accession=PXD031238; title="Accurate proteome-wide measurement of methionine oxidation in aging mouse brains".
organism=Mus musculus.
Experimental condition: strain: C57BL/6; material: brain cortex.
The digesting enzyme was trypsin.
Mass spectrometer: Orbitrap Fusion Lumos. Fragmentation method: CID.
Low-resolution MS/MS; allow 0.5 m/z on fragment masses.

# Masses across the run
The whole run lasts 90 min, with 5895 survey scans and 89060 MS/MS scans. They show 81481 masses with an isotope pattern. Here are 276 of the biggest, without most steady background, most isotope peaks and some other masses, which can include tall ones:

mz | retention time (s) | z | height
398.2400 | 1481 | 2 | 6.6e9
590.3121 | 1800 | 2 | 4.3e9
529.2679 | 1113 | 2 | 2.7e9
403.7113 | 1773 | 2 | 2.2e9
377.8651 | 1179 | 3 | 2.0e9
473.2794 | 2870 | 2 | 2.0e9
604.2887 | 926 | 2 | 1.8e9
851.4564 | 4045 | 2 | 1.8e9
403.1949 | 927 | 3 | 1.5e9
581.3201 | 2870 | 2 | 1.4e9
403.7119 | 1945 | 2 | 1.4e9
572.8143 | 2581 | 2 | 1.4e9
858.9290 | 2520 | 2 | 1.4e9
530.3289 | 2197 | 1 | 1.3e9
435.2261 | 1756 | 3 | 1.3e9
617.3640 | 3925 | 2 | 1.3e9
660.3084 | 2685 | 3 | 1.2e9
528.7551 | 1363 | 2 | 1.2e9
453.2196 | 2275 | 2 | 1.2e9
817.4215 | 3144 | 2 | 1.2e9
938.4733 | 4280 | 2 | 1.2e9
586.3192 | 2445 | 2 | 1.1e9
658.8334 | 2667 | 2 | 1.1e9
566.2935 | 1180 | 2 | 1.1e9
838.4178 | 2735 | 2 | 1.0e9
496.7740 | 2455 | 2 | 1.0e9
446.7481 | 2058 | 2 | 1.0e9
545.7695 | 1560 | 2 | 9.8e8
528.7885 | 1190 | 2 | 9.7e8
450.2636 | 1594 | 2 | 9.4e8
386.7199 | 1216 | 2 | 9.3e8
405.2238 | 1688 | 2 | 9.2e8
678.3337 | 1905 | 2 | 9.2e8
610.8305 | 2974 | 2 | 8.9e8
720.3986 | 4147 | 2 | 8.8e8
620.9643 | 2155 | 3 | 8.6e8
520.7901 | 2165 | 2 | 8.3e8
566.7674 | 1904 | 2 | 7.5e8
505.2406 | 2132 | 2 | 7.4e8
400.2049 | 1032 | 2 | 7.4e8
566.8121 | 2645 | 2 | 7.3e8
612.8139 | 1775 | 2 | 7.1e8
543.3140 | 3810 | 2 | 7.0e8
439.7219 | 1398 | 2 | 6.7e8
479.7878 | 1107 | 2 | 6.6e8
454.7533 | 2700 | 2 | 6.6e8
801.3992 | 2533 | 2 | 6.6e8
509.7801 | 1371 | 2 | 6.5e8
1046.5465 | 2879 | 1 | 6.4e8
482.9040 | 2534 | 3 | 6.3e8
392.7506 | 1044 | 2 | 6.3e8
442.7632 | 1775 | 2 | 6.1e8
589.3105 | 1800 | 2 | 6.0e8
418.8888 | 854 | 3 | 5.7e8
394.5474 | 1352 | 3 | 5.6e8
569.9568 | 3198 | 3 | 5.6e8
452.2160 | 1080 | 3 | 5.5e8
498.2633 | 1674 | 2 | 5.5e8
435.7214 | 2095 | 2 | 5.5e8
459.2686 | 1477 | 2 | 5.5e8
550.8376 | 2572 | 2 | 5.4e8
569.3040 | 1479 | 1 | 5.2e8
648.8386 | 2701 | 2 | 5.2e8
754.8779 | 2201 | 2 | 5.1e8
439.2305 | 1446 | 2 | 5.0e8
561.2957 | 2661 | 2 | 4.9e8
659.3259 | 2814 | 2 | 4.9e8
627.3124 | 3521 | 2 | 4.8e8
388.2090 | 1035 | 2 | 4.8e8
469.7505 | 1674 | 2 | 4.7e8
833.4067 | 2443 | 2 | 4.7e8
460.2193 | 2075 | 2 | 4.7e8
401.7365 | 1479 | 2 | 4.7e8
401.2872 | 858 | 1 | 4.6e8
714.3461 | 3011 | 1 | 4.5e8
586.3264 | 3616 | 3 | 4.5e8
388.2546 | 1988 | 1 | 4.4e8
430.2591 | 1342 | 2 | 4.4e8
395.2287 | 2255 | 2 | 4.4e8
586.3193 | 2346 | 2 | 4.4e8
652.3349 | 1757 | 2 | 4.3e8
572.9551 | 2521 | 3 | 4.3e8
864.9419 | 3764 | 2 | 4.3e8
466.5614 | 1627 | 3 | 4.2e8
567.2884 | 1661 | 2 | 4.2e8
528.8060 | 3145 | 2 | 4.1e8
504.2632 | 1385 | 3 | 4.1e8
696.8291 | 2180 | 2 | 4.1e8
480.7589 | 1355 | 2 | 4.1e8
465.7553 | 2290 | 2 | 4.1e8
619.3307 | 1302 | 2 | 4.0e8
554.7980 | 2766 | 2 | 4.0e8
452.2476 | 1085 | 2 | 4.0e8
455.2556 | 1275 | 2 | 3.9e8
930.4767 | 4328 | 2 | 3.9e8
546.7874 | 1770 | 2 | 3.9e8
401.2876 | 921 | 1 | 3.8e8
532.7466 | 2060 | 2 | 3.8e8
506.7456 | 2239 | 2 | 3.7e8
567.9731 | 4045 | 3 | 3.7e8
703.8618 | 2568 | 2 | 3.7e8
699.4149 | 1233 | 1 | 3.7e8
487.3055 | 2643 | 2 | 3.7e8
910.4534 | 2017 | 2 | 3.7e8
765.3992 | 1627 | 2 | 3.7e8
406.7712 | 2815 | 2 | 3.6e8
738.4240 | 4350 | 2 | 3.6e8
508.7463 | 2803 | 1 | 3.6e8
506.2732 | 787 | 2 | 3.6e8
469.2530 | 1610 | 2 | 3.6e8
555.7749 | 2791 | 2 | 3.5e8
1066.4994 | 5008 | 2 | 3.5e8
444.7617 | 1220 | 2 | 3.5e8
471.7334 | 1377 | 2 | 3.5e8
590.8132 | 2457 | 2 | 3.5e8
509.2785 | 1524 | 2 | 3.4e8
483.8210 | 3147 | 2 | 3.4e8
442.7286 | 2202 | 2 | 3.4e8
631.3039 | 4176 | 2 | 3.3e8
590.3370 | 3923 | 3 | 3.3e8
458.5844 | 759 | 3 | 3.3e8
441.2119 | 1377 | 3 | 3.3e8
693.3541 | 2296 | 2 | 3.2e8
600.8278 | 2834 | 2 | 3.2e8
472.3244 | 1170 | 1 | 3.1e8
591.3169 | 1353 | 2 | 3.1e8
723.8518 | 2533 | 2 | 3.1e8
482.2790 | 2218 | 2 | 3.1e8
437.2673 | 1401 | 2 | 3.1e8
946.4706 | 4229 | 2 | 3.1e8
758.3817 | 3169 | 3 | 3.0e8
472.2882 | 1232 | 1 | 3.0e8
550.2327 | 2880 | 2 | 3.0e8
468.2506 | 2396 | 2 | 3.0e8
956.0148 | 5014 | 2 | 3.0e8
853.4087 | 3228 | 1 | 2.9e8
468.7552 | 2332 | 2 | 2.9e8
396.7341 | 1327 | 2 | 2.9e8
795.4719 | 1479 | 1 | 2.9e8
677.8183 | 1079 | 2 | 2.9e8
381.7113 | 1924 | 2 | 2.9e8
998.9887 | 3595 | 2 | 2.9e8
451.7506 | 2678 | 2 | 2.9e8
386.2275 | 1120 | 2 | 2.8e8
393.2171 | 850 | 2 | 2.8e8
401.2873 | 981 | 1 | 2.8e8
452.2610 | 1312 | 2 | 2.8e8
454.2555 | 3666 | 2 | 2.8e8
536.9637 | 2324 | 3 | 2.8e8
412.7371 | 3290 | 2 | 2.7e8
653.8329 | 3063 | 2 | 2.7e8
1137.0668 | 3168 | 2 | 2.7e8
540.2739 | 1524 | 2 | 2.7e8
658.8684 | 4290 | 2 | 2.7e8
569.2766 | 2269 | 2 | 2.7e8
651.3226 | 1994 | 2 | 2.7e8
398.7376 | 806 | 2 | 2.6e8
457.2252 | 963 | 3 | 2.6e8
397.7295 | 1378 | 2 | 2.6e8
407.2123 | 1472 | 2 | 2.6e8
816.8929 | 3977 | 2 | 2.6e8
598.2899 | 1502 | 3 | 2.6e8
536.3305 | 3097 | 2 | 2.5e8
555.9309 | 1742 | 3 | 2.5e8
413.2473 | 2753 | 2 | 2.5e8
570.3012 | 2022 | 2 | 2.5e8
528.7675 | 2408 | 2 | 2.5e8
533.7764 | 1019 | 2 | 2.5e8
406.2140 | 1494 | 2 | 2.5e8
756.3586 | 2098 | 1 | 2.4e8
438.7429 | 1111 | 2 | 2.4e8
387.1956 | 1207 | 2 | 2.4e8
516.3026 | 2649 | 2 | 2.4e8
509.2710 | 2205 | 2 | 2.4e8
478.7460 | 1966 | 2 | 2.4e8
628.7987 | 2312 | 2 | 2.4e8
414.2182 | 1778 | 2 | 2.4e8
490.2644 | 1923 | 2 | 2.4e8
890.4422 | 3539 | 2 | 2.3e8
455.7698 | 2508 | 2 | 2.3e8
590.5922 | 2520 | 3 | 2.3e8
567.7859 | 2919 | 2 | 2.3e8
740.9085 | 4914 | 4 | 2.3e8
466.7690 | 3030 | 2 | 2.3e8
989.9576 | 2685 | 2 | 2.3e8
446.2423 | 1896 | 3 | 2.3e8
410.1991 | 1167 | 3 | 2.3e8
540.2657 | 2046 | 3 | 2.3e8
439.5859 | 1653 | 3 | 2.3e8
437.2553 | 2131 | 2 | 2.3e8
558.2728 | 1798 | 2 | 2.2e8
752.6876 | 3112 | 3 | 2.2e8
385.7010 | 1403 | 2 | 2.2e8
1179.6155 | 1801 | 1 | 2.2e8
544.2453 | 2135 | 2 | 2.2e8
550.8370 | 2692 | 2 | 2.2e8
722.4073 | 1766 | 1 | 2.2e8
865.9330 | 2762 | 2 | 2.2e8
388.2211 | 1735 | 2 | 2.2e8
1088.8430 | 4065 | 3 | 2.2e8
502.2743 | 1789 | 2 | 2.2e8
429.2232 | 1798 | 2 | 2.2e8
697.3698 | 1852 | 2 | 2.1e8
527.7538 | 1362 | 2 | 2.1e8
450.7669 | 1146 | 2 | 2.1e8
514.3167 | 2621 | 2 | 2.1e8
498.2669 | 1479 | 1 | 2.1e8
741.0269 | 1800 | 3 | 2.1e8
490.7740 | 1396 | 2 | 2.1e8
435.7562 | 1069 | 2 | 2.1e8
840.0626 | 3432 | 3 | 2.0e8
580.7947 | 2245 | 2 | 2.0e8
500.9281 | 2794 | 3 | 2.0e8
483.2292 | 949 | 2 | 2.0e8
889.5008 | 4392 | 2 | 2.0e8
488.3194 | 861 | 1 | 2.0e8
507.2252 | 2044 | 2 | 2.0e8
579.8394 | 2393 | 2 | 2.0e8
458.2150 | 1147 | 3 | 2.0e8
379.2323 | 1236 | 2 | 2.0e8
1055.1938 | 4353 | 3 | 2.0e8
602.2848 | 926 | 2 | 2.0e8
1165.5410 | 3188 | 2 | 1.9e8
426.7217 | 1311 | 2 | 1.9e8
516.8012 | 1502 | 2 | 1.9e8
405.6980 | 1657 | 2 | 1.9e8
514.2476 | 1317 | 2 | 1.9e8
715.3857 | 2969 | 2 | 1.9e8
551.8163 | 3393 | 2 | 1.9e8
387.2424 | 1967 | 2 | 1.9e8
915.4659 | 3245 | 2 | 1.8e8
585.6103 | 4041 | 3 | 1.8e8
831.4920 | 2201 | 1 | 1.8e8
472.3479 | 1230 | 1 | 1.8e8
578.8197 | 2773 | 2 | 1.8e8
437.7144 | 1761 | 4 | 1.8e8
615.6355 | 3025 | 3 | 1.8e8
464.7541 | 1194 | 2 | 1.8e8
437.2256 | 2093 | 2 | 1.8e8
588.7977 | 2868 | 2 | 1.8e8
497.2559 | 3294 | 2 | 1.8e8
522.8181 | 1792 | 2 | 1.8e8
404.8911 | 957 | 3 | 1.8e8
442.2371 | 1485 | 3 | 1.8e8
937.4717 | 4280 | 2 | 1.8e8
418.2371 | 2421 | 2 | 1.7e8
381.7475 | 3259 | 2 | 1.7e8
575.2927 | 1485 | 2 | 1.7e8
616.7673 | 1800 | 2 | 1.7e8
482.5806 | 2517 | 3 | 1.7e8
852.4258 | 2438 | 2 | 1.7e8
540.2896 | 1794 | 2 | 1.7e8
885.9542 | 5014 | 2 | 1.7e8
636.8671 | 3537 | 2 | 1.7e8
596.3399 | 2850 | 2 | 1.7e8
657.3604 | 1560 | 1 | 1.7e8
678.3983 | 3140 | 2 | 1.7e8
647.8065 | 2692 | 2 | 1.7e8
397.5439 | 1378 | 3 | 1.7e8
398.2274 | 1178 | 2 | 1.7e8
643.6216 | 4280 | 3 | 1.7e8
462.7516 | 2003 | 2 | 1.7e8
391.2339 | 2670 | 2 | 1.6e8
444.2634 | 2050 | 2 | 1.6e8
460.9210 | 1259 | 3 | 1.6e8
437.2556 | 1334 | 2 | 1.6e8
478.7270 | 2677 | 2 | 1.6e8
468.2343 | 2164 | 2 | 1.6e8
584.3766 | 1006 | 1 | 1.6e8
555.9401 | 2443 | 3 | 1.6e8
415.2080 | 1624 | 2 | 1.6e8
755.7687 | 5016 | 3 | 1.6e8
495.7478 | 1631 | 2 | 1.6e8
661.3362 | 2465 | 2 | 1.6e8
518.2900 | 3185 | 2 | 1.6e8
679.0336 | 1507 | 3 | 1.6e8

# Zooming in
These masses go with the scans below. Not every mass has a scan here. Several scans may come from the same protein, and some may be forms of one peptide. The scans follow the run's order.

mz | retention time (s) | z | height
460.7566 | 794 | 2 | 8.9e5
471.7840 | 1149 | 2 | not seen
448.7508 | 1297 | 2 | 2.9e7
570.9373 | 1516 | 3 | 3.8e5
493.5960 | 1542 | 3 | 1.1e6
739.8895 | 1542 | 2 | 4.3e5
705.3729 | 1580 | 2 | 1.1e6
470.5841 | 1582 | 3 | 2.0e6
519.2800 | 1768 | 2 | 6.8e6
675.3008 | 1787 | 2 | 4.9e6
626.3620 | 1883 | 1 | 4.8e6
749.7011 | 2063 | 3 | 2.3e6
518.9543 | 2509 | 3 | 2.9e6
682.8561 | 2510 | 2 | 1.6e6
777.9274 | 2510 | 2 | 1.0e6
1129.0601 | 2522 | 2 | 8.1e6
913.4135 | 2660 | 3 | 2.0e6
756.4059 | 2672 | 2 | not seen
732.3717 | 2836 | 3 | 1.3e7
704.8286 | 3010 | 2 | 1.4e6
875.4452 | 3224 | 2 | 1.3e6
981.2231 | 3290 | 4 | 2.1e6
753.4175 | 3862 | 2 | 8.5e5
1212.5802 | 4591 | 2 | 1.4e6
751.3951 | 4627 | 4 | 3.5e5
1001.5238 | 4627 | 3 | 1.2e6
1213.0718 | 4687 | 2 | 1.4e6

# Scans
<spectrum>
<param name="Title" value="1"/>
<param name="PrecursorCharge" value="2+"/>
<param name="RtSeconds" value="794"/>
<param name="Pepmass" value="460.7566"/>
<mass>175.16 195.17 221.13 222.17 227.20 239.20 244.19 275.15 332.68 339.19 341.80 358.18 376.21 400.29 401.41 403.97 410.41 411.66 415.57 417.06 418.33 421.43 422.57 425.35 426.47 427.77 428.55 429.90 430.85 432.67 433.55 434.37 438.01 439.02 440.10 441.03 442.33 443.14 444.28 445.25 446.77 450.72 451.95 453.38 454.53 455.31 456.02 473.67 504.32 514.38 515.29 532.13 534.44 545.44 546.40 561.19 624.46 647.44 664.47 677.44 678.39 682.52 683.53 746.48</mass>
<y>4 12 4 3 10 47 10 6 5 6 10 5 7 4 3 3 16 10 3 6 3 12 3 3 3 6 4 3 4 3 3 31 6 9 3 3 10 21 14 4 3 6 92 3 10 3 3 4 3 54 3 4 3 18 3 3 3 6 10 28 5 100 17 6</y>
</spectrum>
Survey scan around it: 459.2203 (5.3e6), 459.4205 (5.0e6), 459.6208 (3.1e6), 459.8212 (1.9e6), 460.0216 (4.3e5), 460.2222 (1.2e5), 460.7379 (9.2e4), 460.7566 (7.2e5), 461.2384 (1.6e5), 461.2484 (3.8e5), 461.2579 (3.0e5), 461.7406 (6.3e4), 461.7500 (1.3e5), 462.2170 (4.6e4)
Peptide call: THHTGVIR (99%)
Fragment ions:
mz,ion
175.16,y1
545.44,y5
682.52,y6
341.80,y6²⁺
410.41,y7²⁺
239.20,b2
376.21,b3
534.44,b5
746.48,b7
664.47,y6-H2O
221.13,b2-H2O
358.18,b3-H2O
451.95,precursor-H2O²⁺
546.40,y5 M+1
683.53,y6 M+1

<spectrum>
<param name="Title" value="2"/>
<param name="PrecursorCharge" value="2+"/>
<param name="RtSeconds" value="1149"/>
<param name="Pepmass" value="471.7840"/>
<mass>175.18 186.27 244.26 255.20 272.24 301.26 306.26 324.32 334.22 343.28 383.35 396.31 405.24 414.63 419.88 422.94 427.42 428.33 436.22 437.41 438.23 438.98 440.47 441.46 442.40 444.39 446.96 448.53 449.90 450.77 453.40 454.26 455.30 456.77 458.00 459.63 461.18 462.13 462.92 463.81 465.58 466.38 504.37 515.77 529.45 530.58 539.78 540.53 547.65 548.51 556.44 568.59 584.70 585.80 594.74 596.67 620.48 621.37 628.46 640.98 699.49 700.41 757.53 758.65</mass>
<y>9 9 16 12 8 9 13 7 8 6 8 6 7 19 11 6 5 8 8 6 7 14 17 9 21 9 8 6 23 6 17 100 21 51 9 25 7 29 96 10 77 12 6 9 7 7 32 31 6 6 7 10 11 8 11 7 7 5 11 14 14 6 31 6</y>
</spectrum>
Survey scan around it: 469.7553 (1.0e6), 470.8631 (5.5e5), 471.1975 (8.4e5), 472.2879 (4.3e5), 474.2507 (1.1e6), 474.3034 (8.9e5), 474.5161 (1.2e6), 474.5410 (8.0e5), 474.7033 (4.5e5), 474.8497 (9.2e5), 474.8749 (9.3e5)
Peptide call: GKEVSVVPK (99%)
Fragment ions:
mz,ion
244.26,y2
343.28,y3
442.40,y4
529.45,y5
628.46,y6
757.53,y7
186.27,b2
699.49,b7
396.31,b4-H2O
462.92,precursor-H2O²⁺
700.41,b7 M+1
758.65,y7 M+1

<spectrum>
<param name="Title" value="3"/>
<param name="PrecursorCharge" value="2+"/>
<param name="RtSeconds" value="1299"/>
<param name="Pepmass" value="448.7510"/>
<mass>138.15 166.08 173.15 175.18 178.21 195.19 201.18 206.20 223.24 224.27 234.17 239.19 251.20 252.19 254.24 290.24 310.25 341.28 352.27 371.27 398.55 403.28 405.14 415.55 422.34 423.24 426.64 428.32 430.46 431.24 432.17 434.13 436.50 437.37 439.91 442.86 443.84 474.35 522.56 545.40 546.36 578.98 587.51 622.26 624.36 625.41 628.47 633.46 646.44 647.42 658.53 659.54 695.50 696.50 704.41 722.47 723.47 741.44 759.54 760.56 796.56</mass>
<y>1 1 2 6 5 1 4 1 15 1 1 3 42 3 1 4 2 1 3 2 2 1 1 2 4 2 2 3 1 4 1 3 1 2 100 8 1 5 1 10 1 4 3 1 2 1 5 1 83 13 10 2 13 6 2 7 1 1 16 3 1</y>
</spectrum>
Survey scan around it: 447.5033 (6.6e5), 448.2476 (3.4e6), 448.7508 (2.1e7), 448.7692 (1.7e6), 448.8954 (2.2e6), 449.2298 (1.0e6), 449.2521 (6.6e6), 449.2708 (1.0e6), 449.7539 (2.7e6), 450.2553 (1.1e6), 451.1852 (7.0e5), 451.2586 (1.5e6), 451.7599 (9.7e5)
Peptide call: HLTAALDR (99%)
Fragment ions:
mz,ion
175.18,y1
290.24,y2
474.35,y4
545.40,y5
646.44,y6
759.54,y7
251.20,b2
352.27,b3
722.47,b7
628.47,y6-H2O
704.41,b7-H2O
223.24,a2
439.91,precursor-H2O²⁺
546.36,y5 M+1
647.42,y6 M+1
723.47,b7 M+1
760.56,y7 M+1

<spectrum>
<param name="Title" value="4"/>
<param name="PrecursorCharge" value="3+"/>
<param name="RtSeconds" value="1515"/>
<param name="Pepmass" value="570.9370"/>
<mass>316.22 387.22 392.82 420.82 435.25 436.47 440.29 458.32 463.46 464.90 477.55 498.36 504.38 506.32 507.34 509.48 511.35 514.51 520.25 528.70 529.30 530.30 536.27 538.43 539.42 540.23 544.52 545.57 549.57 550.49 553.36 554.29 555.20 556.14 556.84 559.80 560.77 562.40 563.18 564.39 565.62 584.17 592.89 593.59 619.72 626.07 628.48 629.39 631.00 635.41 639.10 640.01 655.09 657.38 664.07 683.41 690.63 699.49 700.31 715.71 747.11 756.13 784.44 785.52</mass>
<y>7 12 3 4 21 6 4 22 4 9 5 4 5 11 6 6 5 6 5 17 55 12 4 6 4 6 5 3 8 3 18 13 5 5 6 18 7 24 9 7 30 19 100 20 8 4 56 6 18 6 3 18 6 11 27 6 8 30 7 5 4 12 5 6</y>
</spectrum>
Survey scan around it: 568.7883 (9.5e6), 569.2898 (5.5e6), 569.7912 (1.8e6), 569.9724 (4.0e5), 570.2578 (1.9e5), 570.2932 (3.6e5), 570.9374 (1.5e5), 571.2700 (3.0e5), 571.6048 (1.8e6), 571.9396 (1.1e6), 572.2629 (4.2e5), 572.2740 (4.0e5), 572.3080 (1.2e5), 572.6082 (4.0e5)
Peptide call: SDIAAAQQSGM(ox)SLSNSK (99%)
Fragment ions:
mz,ion
435.25,y4
635.41,y6
316.22,b3
387.22,b4
458.32,b5
529.30,b6
657.38,b7
440.29,b5-H2O

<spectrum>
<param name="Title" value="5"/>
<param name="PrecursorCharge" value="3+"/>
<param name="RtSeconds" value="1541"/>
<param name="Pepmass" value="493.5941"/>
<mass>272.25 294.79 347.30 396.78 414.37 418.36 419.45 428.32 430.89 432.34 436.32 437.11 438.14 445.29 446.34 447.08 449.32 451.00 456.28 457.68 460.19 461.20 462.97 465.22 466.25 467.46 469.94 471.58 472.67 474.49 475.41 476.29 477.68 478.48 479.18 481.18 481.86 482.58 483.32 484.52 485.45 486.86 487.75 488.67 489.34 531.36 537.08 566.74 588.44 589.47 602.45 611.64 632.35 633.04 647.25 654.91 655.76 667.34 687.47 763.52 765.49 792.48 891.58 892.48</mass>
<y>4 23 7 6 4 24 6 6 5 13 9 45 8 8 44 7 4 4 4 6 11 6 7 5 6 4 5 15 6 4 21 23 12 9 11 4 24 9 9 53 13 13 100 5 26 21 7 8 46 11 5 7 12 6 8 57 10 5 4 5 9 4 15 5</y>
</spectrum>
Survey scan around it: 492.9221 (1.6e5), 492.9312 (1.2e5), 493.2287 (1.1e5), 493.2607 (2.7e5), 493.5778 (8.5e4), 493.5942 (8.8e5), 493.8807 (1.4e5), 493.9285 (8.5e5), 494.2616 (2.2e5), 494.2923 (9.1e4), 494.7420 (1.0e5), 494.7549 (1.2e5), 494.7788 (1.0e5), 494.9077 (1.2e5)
Peptide call: GLSM(ox)AKEGVVAAAEK with an M+2 precursor (90%)
Fragment ions:
mz,ion
347.30,y3
418.36,y4
489.34,y5
588.44,y6
294.79,y6²⁺
687.47,y7
437.11,y9²⁺
537.08,y11²⁺
476.29,b5
445.29,b9²⁺
436.32,b9-H2O²⁺ or y13³⁺
419.45,y4 M+1
589.47,y6 M+1

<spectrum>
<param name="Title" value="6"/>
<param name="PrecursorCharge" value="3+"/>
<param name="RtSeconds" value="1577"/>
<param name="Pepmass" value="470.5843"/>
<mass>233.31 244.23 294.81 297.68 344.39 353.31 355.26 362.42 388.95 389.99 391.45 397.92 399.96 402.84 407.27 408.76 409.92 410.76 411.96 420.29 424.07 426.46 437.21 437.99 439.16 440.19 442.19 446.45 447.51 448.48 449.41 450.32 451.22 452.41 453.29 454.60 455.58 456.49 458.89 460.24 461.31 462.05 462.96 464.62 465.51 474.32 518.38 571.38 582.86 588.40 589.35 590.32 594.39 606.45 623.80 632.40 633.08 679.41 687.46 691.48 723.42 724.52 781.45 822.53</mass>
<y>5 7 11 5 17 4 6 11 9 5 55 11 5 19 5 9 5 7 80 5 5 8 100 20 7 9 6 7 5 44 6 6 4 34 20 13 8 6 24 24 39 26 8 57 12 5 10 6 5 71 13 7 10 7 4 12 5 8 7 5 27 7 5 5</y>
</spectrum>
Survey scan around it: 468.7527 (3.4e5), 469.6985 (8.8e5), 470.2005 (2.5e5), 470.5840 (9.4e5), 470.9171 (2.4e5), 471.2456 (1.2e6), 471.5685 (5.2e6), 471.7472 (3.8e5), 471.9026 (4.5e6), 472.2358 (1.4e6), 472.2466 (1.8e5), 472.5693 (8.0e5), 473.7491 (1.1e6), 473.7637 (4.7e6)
Peptide call: LHTLEEVNNNVK (99%)
Fragment ions:
mz,ion
474.32,y4
588.40,y5
294.81,y5²⁺
687.46,y6
344.39,y6²⁺
408.76,y7²⁺
594.39,b5
723.42,b6
362.42,b6²⁺
822.53,b7
411.96,b7²⁺
582.86,b10²⁺
632.40,b11²⁺
402.84,b7-H2O²⁺
464.62,precursor-H2O³⁺
589.35,y5 M+1
724.52,b6 M+1

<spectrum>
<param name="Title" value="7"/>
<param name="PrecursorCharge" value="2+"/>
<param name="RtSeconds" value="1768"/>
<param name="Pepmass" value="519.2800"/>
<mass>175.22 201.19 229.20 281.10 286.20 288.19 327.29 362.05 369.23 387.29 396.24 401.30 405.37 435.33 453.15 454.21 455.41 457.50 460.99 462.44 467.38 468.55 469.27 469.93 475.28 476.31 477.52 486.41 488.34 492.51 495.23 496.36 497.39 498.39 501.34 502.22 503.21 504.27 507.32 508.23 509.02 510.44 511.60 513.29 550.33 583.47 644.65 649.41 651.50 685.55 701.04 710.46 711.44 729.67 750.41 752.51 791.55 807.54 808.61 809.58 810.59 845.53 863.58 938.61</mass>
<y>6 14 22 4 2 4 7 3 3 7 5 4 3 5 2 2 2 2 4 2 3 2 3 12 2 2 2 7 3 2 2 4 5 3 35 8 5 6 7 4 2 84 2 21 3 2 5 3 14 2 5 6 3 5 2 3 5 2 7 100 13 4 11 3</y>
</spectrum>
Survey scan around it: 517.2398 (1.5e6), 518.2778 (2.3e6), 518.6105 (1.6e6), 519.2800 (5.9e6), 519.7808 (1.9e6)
Peptide call: VEGTTM(ox)LIR with an M+2 precursor (90%)
Fragment ions:
mz,ion
175.22,y1
288.19,y2
401.30,y3
649.41,y5
750.41,y6
229.20,b2
286.20,b3
387.29,b4
488.34,b5
369.23,b4-H2O
201.19,a2

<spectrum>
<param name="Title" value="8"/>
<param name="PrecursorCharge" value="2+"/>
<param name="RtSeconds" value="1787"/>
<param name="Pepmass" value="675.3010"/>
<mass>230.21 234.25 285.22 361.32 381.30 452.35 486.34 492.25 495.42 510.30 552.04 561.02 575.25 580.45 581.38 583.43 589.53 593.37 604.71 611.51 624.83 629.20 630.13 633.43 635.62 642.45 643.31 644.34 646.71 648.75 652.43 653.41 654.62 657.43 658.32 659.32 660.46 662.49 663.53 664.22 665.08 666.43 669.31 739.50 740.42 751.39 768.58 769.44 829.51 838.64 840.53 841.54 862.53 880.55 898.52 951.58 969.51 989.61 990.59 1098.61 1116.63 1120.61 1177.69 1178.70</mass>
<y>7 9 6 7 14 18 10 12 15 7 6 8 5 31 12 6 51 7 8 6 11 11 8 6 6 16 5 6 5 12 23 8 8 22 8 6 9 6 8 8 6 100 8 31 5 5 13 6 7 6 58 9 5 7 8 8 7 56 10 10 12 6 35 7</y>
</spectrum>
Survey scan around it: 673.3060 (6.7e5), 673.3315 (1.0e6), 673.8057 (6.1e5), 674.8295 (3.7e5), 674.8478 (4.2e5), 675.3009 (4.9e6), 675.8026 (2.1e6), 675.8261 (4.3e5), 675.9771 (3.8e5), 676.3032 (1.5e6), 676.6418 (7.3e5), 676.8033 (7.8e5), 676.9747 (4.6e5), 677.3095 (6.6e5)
Peptide call: TAGMM(ox)TSAEAFSK with an M+2 precursor (95%); alternatively TAGM(ox)MTSAEAFSK with an M+2 precursor (5%)
Positional isomers that this scan does not fully resolve.
Fragment ions for the first candidate:
mz,ion
234.25,y2
381.30,y3
452.35,y4
581.38,y5
652.43,y6
739.50,y7
840.53,y8
230.21,b3
361.32,b4
969.51,y9-H2O
653.41,y6 M+1
740.42,y7 M+1
841.54,y8 M+1

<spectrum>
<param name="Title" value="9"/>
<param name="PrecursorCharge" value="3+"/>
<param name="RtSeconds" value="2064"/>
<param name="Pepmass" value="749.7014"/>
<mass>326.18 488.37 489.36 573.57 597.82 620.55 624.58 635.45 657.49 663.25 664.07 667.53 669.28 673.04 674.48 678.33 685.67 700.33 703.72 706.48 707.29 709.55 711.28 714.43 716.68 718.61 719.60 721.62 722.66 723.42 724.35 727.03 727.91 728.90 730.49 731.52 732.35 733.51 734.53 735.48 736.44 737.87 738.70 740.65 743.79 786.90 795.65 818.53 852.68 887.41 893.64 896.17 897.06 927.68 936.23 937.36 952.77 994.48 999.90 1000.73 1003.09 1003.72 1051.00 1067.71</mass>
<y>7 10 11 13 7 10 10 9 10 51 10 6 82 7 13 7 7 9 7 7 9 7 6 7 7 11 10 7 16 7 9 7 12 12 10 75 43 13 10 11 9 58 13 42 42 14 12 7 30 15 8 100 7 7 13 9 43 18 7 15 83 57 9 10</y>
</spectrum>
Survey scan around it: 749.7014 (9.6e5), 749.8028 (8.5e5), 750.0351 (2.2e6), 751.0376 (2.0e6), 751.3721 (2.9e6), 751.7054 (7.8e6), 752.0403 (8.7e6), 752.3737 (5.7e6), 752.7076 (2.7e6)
Peptide call: LETLSNQNSDC[+47.9847]KQHIEVLK (35%)
Fragment ions:
mz,ion
573.57,y9²⁺
674.48,y11²⁺
731.52,y12²⁺
795.65,y13²⁺
852.68,y14²⁺
896.17,y15²⁺
952.77,y16²⁺
1003.09,y17²⁺
669.28,y17³⁺
1067.71,y18²⁺
721.62,y6-NH3
936.23,b16-H2O²⁺
488.37,y4 or y12³⁺
743.79,precursor-H2O³⁺

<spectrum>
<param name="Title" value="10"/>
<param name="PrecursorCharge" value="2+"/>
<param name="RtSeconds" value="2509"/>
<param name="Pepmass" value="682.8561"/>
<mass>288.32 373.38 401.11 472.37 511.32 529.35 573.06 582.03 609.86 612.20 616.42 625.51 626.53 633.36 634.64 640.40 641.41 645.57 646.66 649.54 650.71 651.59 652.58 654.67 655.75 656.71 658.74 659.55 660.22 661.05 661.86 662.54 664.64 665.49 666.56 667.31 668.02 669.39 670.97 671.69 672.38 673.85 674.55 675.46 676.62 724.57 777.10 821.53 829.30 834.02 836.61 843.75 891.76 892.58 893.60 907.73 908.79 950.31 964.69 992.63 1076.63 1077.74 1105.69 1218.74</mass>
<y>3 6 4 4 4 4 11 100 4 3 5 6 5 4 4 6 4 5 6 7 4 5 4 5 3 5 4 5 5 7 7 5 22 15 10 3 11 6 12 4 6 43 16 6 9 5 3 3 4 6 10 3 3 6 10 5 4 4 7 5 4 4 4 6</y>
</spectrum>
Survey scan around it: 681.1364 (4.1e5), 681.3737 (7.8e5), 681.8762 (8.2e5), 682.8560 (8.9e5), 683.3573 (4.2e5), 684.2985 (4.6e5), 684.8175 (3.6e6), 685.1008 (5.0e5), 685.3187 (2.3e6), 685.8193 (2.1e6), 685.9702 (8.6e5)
Peptide call: DSPTGANSYVIIK (99%)
Fragment ions:
mz,ion
472.37,y4
836.61,y7
907.73,y8
964.69,y9
582.03,y11²⁺
529.35,b6
893.60,b9
992.63,b10
1105.69,b11
1218.74,b12
573.06,y11-H2O²⁺
511.32,b6-H2O
673.85,precursor-H2O²⁺
908.79,y8 M+1

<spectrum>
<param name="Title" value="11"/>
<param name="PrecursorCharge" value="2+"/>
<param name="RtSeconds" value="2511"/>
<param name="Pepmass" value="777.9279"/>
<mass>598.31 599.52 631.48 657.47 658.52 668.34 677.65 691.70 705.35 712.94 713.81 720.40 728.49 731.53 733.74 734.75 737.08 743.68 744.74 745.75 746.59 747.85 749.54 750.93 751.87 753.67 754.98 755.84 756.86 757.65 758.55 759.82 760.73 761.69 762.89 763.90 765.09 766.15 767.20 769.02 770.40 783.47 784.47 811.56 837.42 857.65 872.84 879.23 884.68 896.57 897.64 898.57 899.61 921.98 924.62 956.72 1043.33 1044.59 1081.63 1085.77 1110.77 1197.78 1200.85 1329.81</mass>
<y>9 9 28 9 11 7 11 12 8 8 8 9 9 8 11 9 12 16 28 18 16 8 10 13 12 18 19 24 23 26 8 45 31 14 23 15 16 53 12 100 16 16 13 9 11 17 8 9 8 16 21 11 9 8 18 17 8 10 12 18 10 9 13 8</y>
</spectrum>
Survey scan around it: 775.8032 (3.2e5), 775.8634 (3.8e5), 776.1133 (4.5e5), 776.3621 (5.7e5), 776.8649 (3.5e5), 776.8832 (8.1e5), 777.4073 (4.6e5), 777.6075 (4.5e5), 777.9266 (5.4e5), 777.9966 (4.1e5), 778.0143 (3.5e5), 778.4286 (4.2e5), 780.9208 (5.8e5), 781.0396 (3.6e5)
Peptide call: KPEDEVLISIQQR (99%)
Fragment ions:
mz,ion
631.48,y5
857.65,y7
956.72,y8
1085.77,y9
1200.85,y10
1329.81,y11
811.56,b7
924.62,b8
769.02,precursor-H2O²⁺

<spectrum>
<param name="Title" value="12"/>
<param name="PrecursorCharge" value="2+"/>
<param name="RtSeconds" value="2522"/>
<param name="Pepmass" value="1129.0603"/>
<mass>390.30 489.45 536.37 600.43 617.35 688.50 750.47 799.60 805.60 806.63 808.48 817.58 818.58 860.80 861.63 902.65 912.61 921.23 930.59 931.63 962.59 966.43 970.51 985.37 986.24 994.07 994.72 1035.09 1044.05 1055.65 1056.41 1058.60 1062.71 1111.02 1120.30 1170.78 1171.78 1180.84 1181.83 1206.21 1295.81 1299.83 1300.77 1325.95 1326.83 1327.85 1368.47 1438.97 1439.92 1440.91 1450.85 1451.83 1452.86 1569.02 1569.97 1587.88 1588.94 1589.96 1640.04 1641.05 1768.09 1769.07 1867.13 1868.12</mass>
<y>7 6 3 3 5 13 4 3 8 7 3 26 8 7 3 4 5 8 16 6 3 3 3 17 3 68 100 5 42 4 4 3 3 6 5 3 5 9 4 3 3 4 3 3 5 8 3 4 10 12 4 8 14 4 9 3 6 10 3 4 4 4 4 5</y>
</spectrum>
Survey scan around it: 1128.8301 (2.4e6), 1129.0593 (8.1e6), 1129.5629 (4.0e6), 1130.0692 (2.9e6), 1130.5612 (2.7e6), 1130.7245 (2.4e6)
Peptide call: FDQLLAEEKNISSKYADER with an M+1 precursor (25%)
Fragment ions:
mz,ion
1439.92,y12
1569.02,y13
1640.04,y14
617.35,b5
688.50,b6
817.58,b7
600.43,b5-NH3
799.60,b7-H2O
1170.78,b10-H2O
1171.78,b10-NH3
818.58,b7 M+1

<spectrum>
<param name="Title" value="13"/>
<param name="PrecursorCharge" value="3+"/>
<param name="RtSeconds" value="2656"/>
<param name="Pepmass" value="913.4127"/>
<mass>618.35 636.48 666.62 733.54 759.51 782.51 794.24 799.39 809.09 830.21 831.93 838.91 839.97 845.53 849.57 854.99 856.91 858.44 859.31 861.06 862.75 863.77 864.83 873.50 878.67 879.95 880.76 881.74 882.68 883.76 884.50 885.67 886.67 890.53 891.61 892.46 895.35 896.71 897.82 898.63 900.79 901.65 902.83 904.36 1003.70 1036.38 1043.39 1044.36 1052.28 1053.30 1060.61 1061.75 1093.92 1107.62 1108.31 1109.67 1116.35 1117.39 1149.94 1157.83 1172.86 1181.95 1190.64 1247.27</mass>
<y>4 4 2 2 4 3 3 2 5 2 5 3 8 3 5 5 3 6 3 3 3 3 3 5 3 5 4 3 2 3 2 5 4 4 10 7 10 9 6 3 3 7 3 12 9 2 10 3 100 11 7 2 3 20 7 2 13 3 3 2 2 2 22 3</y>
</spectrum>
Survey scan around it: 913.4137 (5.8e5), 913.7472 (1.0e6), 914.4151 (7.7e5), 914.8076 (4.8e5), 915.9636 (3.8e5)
Peptide call: TGSLM(ox)QPPYEVWRDPNNTDENEK with an M+2 precursor (90%)
Fragment ions:
mz,ion
1003.70,y16²⁺
1116.35,y18²⁺
1052.28,b18²⁺ or y17²⁺

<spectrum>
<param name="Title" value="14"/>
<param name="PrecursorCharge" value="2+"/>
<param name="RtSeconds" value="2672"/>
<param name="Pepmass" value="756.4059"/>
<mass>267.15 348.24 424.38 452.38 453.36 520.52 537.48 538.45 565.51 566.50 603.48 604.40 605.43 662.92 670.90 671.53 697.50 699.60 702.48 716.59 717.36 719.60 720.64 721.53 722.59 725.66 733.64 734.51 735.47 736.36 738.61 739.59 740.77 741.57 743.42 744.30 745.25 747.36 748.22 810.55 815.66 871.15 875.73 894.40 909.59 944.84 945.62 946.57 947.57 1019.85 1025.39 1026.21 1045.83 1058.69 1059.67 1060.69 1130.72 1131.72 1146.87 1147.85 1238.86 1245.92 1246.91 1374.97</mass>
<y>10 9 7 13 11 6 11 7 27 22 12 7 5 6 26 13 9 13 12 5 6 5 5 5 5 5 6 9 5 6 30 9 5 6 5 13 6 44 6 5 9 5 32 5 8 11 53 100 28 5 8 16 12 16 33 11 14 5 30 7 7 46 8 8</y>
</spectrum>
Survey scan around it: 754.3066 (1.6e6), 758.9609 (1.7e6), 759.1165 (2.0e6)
Peptide call: HEVTTEIVSLEVR (99%)
Fragment ions:
mz,ion
603.48,y5
702.48,y6
815.66,y7
944.84,y8
1045.83,y9
1146.87,y10
1245.92,y11
1374.97,y12
267.15,b2
697.50,b6
810.55,b7
909.59,b8
1238.86,b11
348.24,b3-H2O
747.36,precursor-H2O²⁺
1147.85,y10 M+1
1246.91,y11 M+1

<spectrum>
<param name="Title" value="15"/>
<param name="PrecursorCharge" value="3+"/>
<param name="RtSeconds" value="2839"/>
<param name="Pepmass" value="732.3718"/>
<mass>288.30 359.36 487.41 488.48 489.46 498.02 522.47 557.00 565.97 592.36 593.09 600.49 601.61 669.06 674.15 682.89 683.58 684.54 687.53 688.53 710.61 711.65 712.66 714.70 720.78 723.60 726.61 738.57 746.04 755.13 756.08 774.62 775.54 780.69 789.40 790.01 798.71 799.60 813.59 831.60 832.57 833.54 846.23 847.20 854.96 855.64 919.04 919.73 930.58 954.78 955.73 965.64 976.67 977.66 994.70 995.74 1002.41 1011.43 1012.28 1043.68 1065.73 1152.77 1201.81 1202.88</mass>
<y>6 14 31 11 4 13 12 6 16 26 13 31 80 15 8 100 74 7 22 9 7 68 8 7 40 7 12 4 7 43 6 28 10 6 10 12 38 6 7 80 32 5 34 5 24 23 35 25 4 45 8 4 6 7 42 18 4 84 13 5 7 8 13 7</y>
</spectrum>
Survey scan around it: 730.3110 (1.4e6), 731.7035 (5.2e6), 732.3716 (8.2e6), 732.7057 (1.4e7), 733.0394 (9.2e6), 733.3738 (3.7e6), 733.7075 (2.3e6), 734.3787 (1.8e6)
Peptide call: unknown

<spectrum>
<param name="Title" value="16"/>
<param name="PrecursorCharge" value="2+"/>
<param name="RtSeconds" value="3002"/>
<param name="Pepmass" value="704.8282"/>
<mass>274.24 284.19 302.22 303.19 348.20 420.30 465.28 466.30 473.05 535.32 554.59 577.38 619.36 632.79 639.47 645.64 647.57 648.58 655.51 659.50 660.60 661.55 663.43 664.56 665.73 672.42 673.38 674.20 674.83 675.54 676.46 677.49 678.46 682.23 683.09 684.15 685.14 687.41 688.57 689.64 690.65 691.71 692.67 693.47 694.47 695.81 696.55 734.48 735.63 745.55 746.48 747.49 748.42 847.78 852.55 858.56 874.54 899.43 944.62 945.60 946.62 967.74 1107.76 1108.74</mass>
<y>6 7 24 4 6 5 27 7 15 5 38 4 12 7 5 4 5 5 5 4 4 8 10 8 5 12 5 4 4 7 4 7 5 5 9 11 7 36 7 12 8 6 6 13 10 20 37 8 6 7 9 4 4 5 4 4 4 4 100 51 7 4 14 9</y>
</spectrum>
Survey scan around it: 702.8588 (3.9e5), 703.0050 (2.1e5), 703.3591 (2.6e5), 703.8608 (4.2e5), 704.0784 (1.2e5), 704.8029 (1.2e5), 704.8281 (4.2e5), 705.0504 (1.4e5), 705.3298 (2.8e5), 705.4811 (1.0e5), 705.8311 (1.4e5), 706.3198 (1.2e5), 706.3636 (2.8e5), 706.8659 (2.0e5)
Peptide call: DWYPLAQDTGSR (99%)
Fragment ions:
mz,ion
420.30,y4
535.32,y5
663.43,y6
734.48,y7
944.62,y9
473.05,y9²⁺
1107.76,y10
554.59,y10²⁺
302.22,b2
465.28,b3
675.54,b5
746.48,b6
874.54,b7
284.19,b2-H2O
274.24,a2
695.81,precursor-H2O²⁺
466.30,b3 M+1
676.46,b5 M+1
747.49,b6 M+1
945.60,y9 M+1
1108.74,y10 M+1

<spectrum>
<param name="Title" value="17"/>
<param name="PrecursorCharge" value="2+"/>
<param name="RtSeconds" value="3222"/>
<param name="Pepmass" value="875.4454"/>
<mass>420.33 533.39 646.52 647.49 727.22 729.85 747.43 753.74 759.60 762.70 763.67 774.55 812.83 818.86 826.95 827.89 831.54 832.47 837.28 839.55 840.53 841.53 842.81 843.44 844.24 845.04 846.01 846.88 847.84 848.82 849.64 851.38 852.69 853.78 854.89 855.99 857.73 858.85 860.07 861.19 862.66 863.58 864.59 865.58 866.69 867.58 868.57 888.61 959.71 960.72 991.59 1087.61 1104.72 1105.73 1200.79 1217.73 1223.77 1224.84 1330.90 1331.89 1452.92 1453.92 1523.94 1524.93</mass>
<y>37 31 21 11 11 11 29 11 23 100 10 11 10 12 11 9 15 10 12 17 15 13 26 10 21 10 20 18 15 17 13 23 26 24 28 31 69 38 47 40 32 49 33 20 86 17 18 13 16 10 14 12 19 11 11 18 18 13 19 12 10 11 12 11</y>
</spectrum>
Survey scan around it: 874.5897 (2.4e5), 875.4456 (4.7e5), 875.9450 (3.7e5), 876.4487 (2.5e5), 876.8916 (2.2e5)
Peptide call: LIANDDM(ox)AELLLGESK with an M+2 precursor (70%)
Fragment ions:
mz,ion
420.33,y4
533.39,y5
646.52,y6
759.60,y7
888.61,y8
959.71,y9
843.44,b8-NH3
647.49,y6 M+1
960.72,y9 M+1

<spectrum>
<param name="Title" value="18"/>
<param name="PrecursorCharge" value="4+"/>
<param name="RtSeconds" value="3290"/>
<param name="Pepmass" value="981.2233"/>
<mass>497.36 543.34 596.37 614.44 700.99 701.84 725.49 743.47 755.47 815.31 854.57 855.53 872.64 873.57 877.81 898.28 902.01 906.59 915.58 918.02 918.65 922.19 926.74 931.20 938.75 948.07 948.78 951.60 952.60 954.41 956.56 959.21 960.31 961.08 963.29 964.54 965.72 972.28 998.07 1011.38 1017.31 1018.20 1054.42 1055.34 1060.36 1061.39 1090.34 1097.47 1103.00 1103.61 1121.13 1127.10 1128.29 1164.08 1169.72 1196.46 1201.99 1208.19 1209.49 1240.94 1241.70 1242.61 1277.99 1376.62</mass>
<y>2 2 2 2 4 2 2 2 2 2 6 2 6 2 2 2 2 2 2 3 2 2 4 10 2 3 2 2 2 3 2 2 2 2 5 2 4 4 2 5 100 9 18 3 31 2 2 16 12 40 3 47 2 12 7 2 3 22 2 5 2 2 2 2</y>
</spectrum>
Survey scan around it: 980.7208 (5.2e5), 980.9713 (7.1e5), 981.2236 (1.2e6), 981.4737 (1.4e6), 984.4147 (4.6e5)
Peptide call: VTVDQAEEPTVDQAEEAISSHAPDLKEN(deam)GIDTEKPR with an M+2 precursor (75%)
Fragment ions:
mz,ion
915.58,y8
700.99,y12²⁺
1054.42,y19²⁺
1017.31,y28³⁺
1103.00,y30³⁺
614.44,b6
725.49,b7-H2O
1097.47,b31³⁺ or y30-NH3³⁺

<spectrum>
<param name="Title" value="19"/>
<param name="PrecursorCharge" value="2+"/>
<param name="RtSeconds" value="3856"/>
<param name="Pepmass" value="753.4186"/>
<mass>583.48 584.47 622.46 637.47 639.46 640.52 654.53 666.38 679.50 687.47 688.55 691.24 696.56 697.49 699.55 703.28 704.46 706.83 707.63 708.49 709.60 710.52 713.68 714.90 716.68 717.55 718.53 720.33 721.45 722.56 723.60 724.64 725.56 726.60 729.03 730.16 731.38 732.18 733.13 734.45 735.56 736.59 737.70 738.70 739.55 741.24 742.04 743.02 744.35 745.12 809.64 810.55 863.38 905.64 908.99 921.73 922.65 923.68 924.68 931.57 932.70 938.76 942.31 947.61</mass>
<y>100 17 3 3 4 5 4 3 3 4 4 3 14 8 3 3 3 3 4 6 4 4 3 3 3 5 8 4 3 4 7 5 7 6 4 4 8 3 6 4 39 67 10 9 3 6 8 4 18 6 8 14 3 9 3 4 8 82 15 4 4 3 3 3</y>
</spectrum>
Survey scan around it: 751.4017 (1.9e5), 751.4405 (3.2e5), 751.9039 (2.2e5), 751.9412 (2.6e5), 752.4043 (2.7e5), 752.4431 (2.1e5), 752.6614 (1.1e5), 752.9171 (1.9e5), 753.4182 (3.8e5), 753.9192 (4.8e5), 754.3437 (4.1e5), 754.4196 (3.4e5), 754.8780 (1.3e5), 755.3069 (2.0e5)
Peptide call: unknown

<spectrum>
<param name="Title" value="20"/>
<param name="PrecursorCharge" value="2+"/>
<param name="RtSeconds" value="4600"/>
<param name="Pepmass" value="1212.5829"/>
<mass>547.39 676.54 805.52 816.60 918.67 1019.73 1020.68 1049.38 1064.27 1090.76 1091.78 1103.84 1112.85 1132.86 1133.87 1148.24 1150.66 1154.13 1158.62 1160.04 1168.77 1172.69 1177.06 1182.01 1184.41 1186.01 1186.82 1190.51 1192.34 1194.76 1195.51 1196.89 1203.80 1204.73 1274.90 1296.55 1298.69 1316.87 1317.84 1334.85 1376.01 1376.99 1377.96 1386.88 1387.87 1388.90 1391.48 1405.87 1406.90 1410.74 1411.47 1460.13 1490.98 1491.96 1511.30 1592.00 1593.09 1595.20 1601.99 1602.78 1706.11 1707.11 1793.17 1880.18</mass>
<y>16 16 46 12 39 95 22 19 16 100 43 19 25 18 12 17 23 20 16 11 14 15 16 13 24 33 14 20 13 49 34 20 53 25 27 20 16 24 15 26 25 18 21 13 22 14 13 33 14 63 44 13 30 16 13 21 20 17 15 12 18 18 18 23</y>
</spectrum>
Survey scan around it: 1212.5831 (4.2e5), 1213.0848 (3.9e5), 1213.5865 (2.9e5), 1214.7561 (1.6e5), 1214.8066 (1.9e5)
Peptide call: SLQTDSSNTDTALATLEEALSEK (99%)
Fragment ions:
mz,ion
547.39,y5
676.54,y6
805.52,y7
918.67,y8
1019.73,y9
1090.76,y10
1274.90,y12
1376.01,y13
1490.98,y14
1592.00,y15
1706.11,y16
1793.17,y17
1880.18,y18
1112.85,y21²⁺
1150.66,b11
1334.85,b13
1405.87,b14
1103.84,y21-H2O²⁺
816.60,b8-NH3
1316.87,b13-H2O
1387.87,b14-H2O
1601.99,b16-H2O
1020.68,y9 M+1
1091.78,y10 M+1
1317.84,b13-H2O M+1
1376.99,y13 M+1
1388.90,b14-H2O M+1
1406.90,b14 M+1
1491.96,y14 M+1
1593.09,y15 M+1
1707.11,y16 M+1

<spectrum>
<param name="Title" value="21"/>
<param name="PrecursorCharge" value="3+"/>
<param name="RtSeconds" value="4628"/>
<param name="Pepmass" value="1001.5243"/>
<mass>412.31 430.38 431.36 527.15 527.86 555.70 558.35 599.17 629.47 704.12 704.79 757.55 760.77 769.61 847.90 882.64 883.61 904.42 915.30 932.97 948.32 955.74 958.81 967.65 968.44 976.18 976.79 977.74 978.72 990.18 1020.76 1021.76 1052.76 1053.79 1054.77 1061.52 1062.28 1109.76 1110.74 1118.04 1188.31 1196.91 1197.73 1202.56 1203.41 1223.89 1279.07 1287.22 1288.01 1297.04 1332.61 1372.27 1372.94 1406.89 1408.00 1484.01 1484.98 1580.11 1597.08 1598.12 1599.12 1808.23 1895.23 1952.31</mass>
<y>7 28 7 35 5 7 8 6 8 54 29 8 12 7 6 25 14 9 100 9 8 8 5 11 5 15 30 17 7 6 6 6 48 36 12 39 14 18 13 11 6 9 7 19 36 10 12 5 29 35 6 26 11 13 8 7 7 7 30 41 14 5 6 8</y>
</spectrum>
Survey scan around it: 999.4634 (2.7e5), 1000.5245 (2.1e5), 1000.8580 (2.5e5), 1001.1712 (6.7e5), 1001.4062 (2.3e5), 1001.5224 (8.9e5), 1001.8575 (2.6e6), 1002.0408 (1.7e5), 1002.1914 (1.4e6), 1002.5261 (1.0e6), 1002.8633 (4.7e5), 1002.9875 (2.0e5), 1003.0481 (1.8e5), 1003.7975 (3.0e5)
Peptide call: GPDAAPFLLGLSTNELPLSGPPTGAAQPSAR (99%)
Fragment ions:
mz,ion
430.38,y4
558.35,y5
629.47,y6
757.55,y8
955.74,y10
1109.76,y12
555.70,y12²⁺
1196.91,y13
599.17,y13²⁺
1406.89,y15
704.12,y15²⁺
760.77,y16²⁺
932.97,y19²⁺
1061.52,y22²⁺
1118.04,y23²⁺
412.31,b5
769.61,b8
882.64,b9
1484.01,b15
1597.08,b16
847.90,b17²⁺
904.42,b18²⁺
527.15,y11²⁺ or b11²⁺
976.18,y20²⁺ or b20²⁺
1052.76,b11 or y11
431.36,y4 M+1
883.61,b9 M+1
1110.74,y12 M+1
1197.73,y13 M+1
1408.00,y15 M+1
1484.98,b15 M+1

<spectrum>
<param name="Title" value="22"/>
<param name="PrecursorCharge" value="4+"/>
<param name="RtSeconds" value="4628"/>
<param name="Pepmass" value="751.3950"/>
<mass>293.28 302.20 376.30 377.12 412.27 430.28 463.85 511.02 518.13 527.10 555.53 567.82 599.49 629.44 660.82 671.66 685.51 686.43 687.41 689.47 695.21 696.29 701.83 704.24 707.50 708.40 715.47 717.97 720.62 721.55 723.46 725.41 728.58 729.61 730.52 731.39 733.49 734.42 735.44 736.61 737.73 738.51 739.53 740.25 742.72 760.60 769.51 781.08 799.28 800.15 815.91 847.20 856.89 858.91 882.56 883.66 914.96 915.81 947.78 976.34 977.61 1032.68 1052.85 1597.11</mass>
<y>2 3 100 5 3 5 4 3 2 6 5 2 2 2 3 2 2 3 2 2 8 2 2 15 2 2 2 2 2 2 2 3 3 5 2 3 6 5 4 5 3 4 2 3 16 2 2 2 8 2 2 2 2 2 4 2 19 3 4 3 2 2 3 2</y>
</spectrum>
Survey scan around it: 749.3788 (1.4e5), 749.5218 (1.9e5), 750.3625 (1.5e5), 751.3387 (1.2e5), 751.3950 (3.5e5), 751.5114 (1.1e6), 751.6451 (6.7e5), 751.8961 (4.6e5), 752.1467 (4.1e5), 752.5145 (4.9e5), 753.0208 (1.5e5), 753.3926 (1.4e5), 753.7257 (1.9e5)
Same neutral mass as scan 21, in a different charge state and at about the same time. Shared peaks include scan 21's b9, y4, y12²⁺, y15²⁺ and y16²⁺.
Peptide call: GPDAAPFLLGLSTNELPLSGPPTGAAQPSAR (90%)
Fragment ions:
mz,ion
430.28,y4
555.53,y12²⁺
704.24,y15²⁺
760.60,y16²⁺
882.56,b9
742.72,b15²⁺
947.78,b19²⁺
376.30,b8-H2O²⁺
733.49,b15-H2O²⁺
883.66,b9 M+1

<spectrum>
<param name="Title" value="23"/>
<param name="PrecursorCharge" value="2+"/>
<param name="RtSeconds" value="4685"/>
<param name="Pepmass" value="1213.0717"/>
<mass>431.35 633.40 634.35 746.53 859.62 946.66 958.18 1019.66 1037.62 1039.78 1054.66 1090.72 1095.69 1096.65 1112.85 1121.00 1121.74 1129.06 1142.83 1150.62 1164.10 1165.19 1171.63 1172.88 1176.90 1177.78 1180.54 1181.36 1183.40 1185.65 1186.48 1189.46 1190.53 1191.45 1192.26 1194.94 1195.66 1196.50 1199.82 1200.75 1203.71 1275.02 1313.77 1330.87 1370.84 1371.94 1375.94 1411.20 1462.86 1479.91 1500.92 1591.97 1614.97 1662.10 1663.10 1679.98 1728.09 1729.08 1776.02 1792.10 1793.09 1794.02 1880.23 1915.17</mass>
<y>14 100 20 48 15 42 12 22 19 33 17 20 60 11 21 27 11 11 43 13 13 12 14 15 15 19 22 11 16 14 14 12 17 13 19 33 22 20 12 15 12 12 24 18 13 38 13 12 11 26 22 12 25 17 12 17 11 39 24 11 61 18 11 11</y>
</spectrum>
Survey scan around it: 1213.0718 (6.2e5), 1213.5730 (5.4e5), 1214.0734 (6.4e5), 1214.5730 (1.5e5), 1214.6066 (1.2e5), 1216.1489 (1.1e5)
Peptide call: SLQTDSSN(deam)TDTALATLEEALSEK (35%); alternatively SLQ(deam)TDSSNTDTALATLEEALSEK (10%)
Positional isomers that this scan does not fully resolve.
Fragment ions for the first candidate:
mz,ion
1019.66,y9
1090.72,y10
1203.71,y11
1375.94,y13
1591.97,y15
1185.65,y11-H2O

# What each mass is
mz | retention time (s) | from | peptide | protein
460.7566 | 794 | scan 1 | THHTGVIR | Iba57
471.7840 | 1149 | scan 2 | GKEVSVVPK | Zfyve1
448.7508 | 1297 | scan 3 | HLTAALDR | Ttc7b
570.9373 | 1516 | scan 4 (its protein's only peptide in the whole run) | SDIAAAQQSGM(ox)SLSNSK | Septin8 (rests on one peptide)
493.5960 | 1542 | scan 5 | GLSM(ox)AKEGVVAAAEK with an M+2 precursor | Sncb
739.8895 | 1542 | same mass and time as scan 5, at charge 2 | GLSM(ox)AKEGVVAAAEK with an M+2 precursor | Sncb
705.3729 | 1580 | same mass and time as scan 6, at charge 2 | LHTLEEVNNNVK | Gga3
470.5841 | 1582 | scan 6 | LHTLEEVNNNVK | Gga3
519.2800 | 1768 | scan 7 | VEGTTM(ox)LIR with an M+2 precursor | Iba57
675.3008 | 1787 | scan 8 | TAGMM(ox)TSAEAFSK with an M+2 precursor (site uncertain) | Stxbp5l
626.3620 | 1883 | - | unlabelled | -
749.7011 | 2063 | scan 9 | LETLSNQNSDC[+47.9847]KQHIEVLK (only a guess) | Erc2, if the peptide is right
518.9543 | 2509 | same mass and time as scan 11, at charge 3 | KPEDEVLISIQQR | Capn5
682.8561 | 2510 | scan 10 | DSPTGANSYVIIK | Capn5
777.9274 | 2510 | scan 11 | KPEDEVLISIQQR | Capn5
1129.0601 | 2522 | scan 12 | FDQLLAEEKNISSKYADER with an M+1 precursor (only a guess) | Myh11, if the peptide is right
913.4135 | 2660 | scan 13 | TGSLM(ox)QPPYEVWRDPNNTDENEK with an M+2 precursor | Stxbp5l
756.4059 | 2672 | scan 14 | HEVTTEIVSLEVR | Stxbp5l
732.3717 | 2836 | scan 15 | unlabelled | -
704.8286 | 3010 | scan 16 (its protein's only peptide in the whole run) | DWYPLAQDTGSR | Dip2a (rests on one peptide)
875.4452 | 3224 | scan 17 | LIANDDM(ox)AELLLGESK with an M+2 precursor (uncertain) | Ttc7b, if the peptide is right
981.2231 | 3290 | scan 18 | VTVDQAEEPTVDQAEEAISSHAPDLKEN(deam)GIDTEKPR with an M+2 precursor (uncertain) | Akap5, if the peptide is right
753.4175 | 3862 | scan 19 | unlabelled | -
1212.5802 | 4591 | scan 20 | SLQTDSSNTDTALATLEEALSEK | Erc2
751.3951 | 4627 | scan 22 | GPDAAPFLLGLSTNELPLSGPPTGAAQPSAR | Iba57
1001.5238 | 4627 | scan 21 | GPDAAPFLLGLSTNELPLSGPPTGAAQPSAR | Iba57
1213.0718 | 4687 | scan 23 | SLQTDSSN(deam)TDTALATLEEALSEK (only a guess) | Erc2, if the peptide is right

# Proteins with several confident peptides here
- Scans 1, 7, 21 and 22: 3 peptides of Iron-sulfur cluster assembly factor IBA57, mitochondrial (Iba57, Q8CAK1). These scans cover residues 63-93, 180-188 and 270-277 of its 358 residues.
- Scans 8, 13 and 14: 3 peptides of Syntaxin-binding protein 5-like (Stxbp5l, Q5DQR4). These scans cover residues 545-557, 904-926 and 1156-1168 of its 1185 residues.
- Scans 10 and 11: 2 peptides of Calpain-5 (Capn5, O08688). These scans cover residues 396-408 and 531-543 of its 640 residues.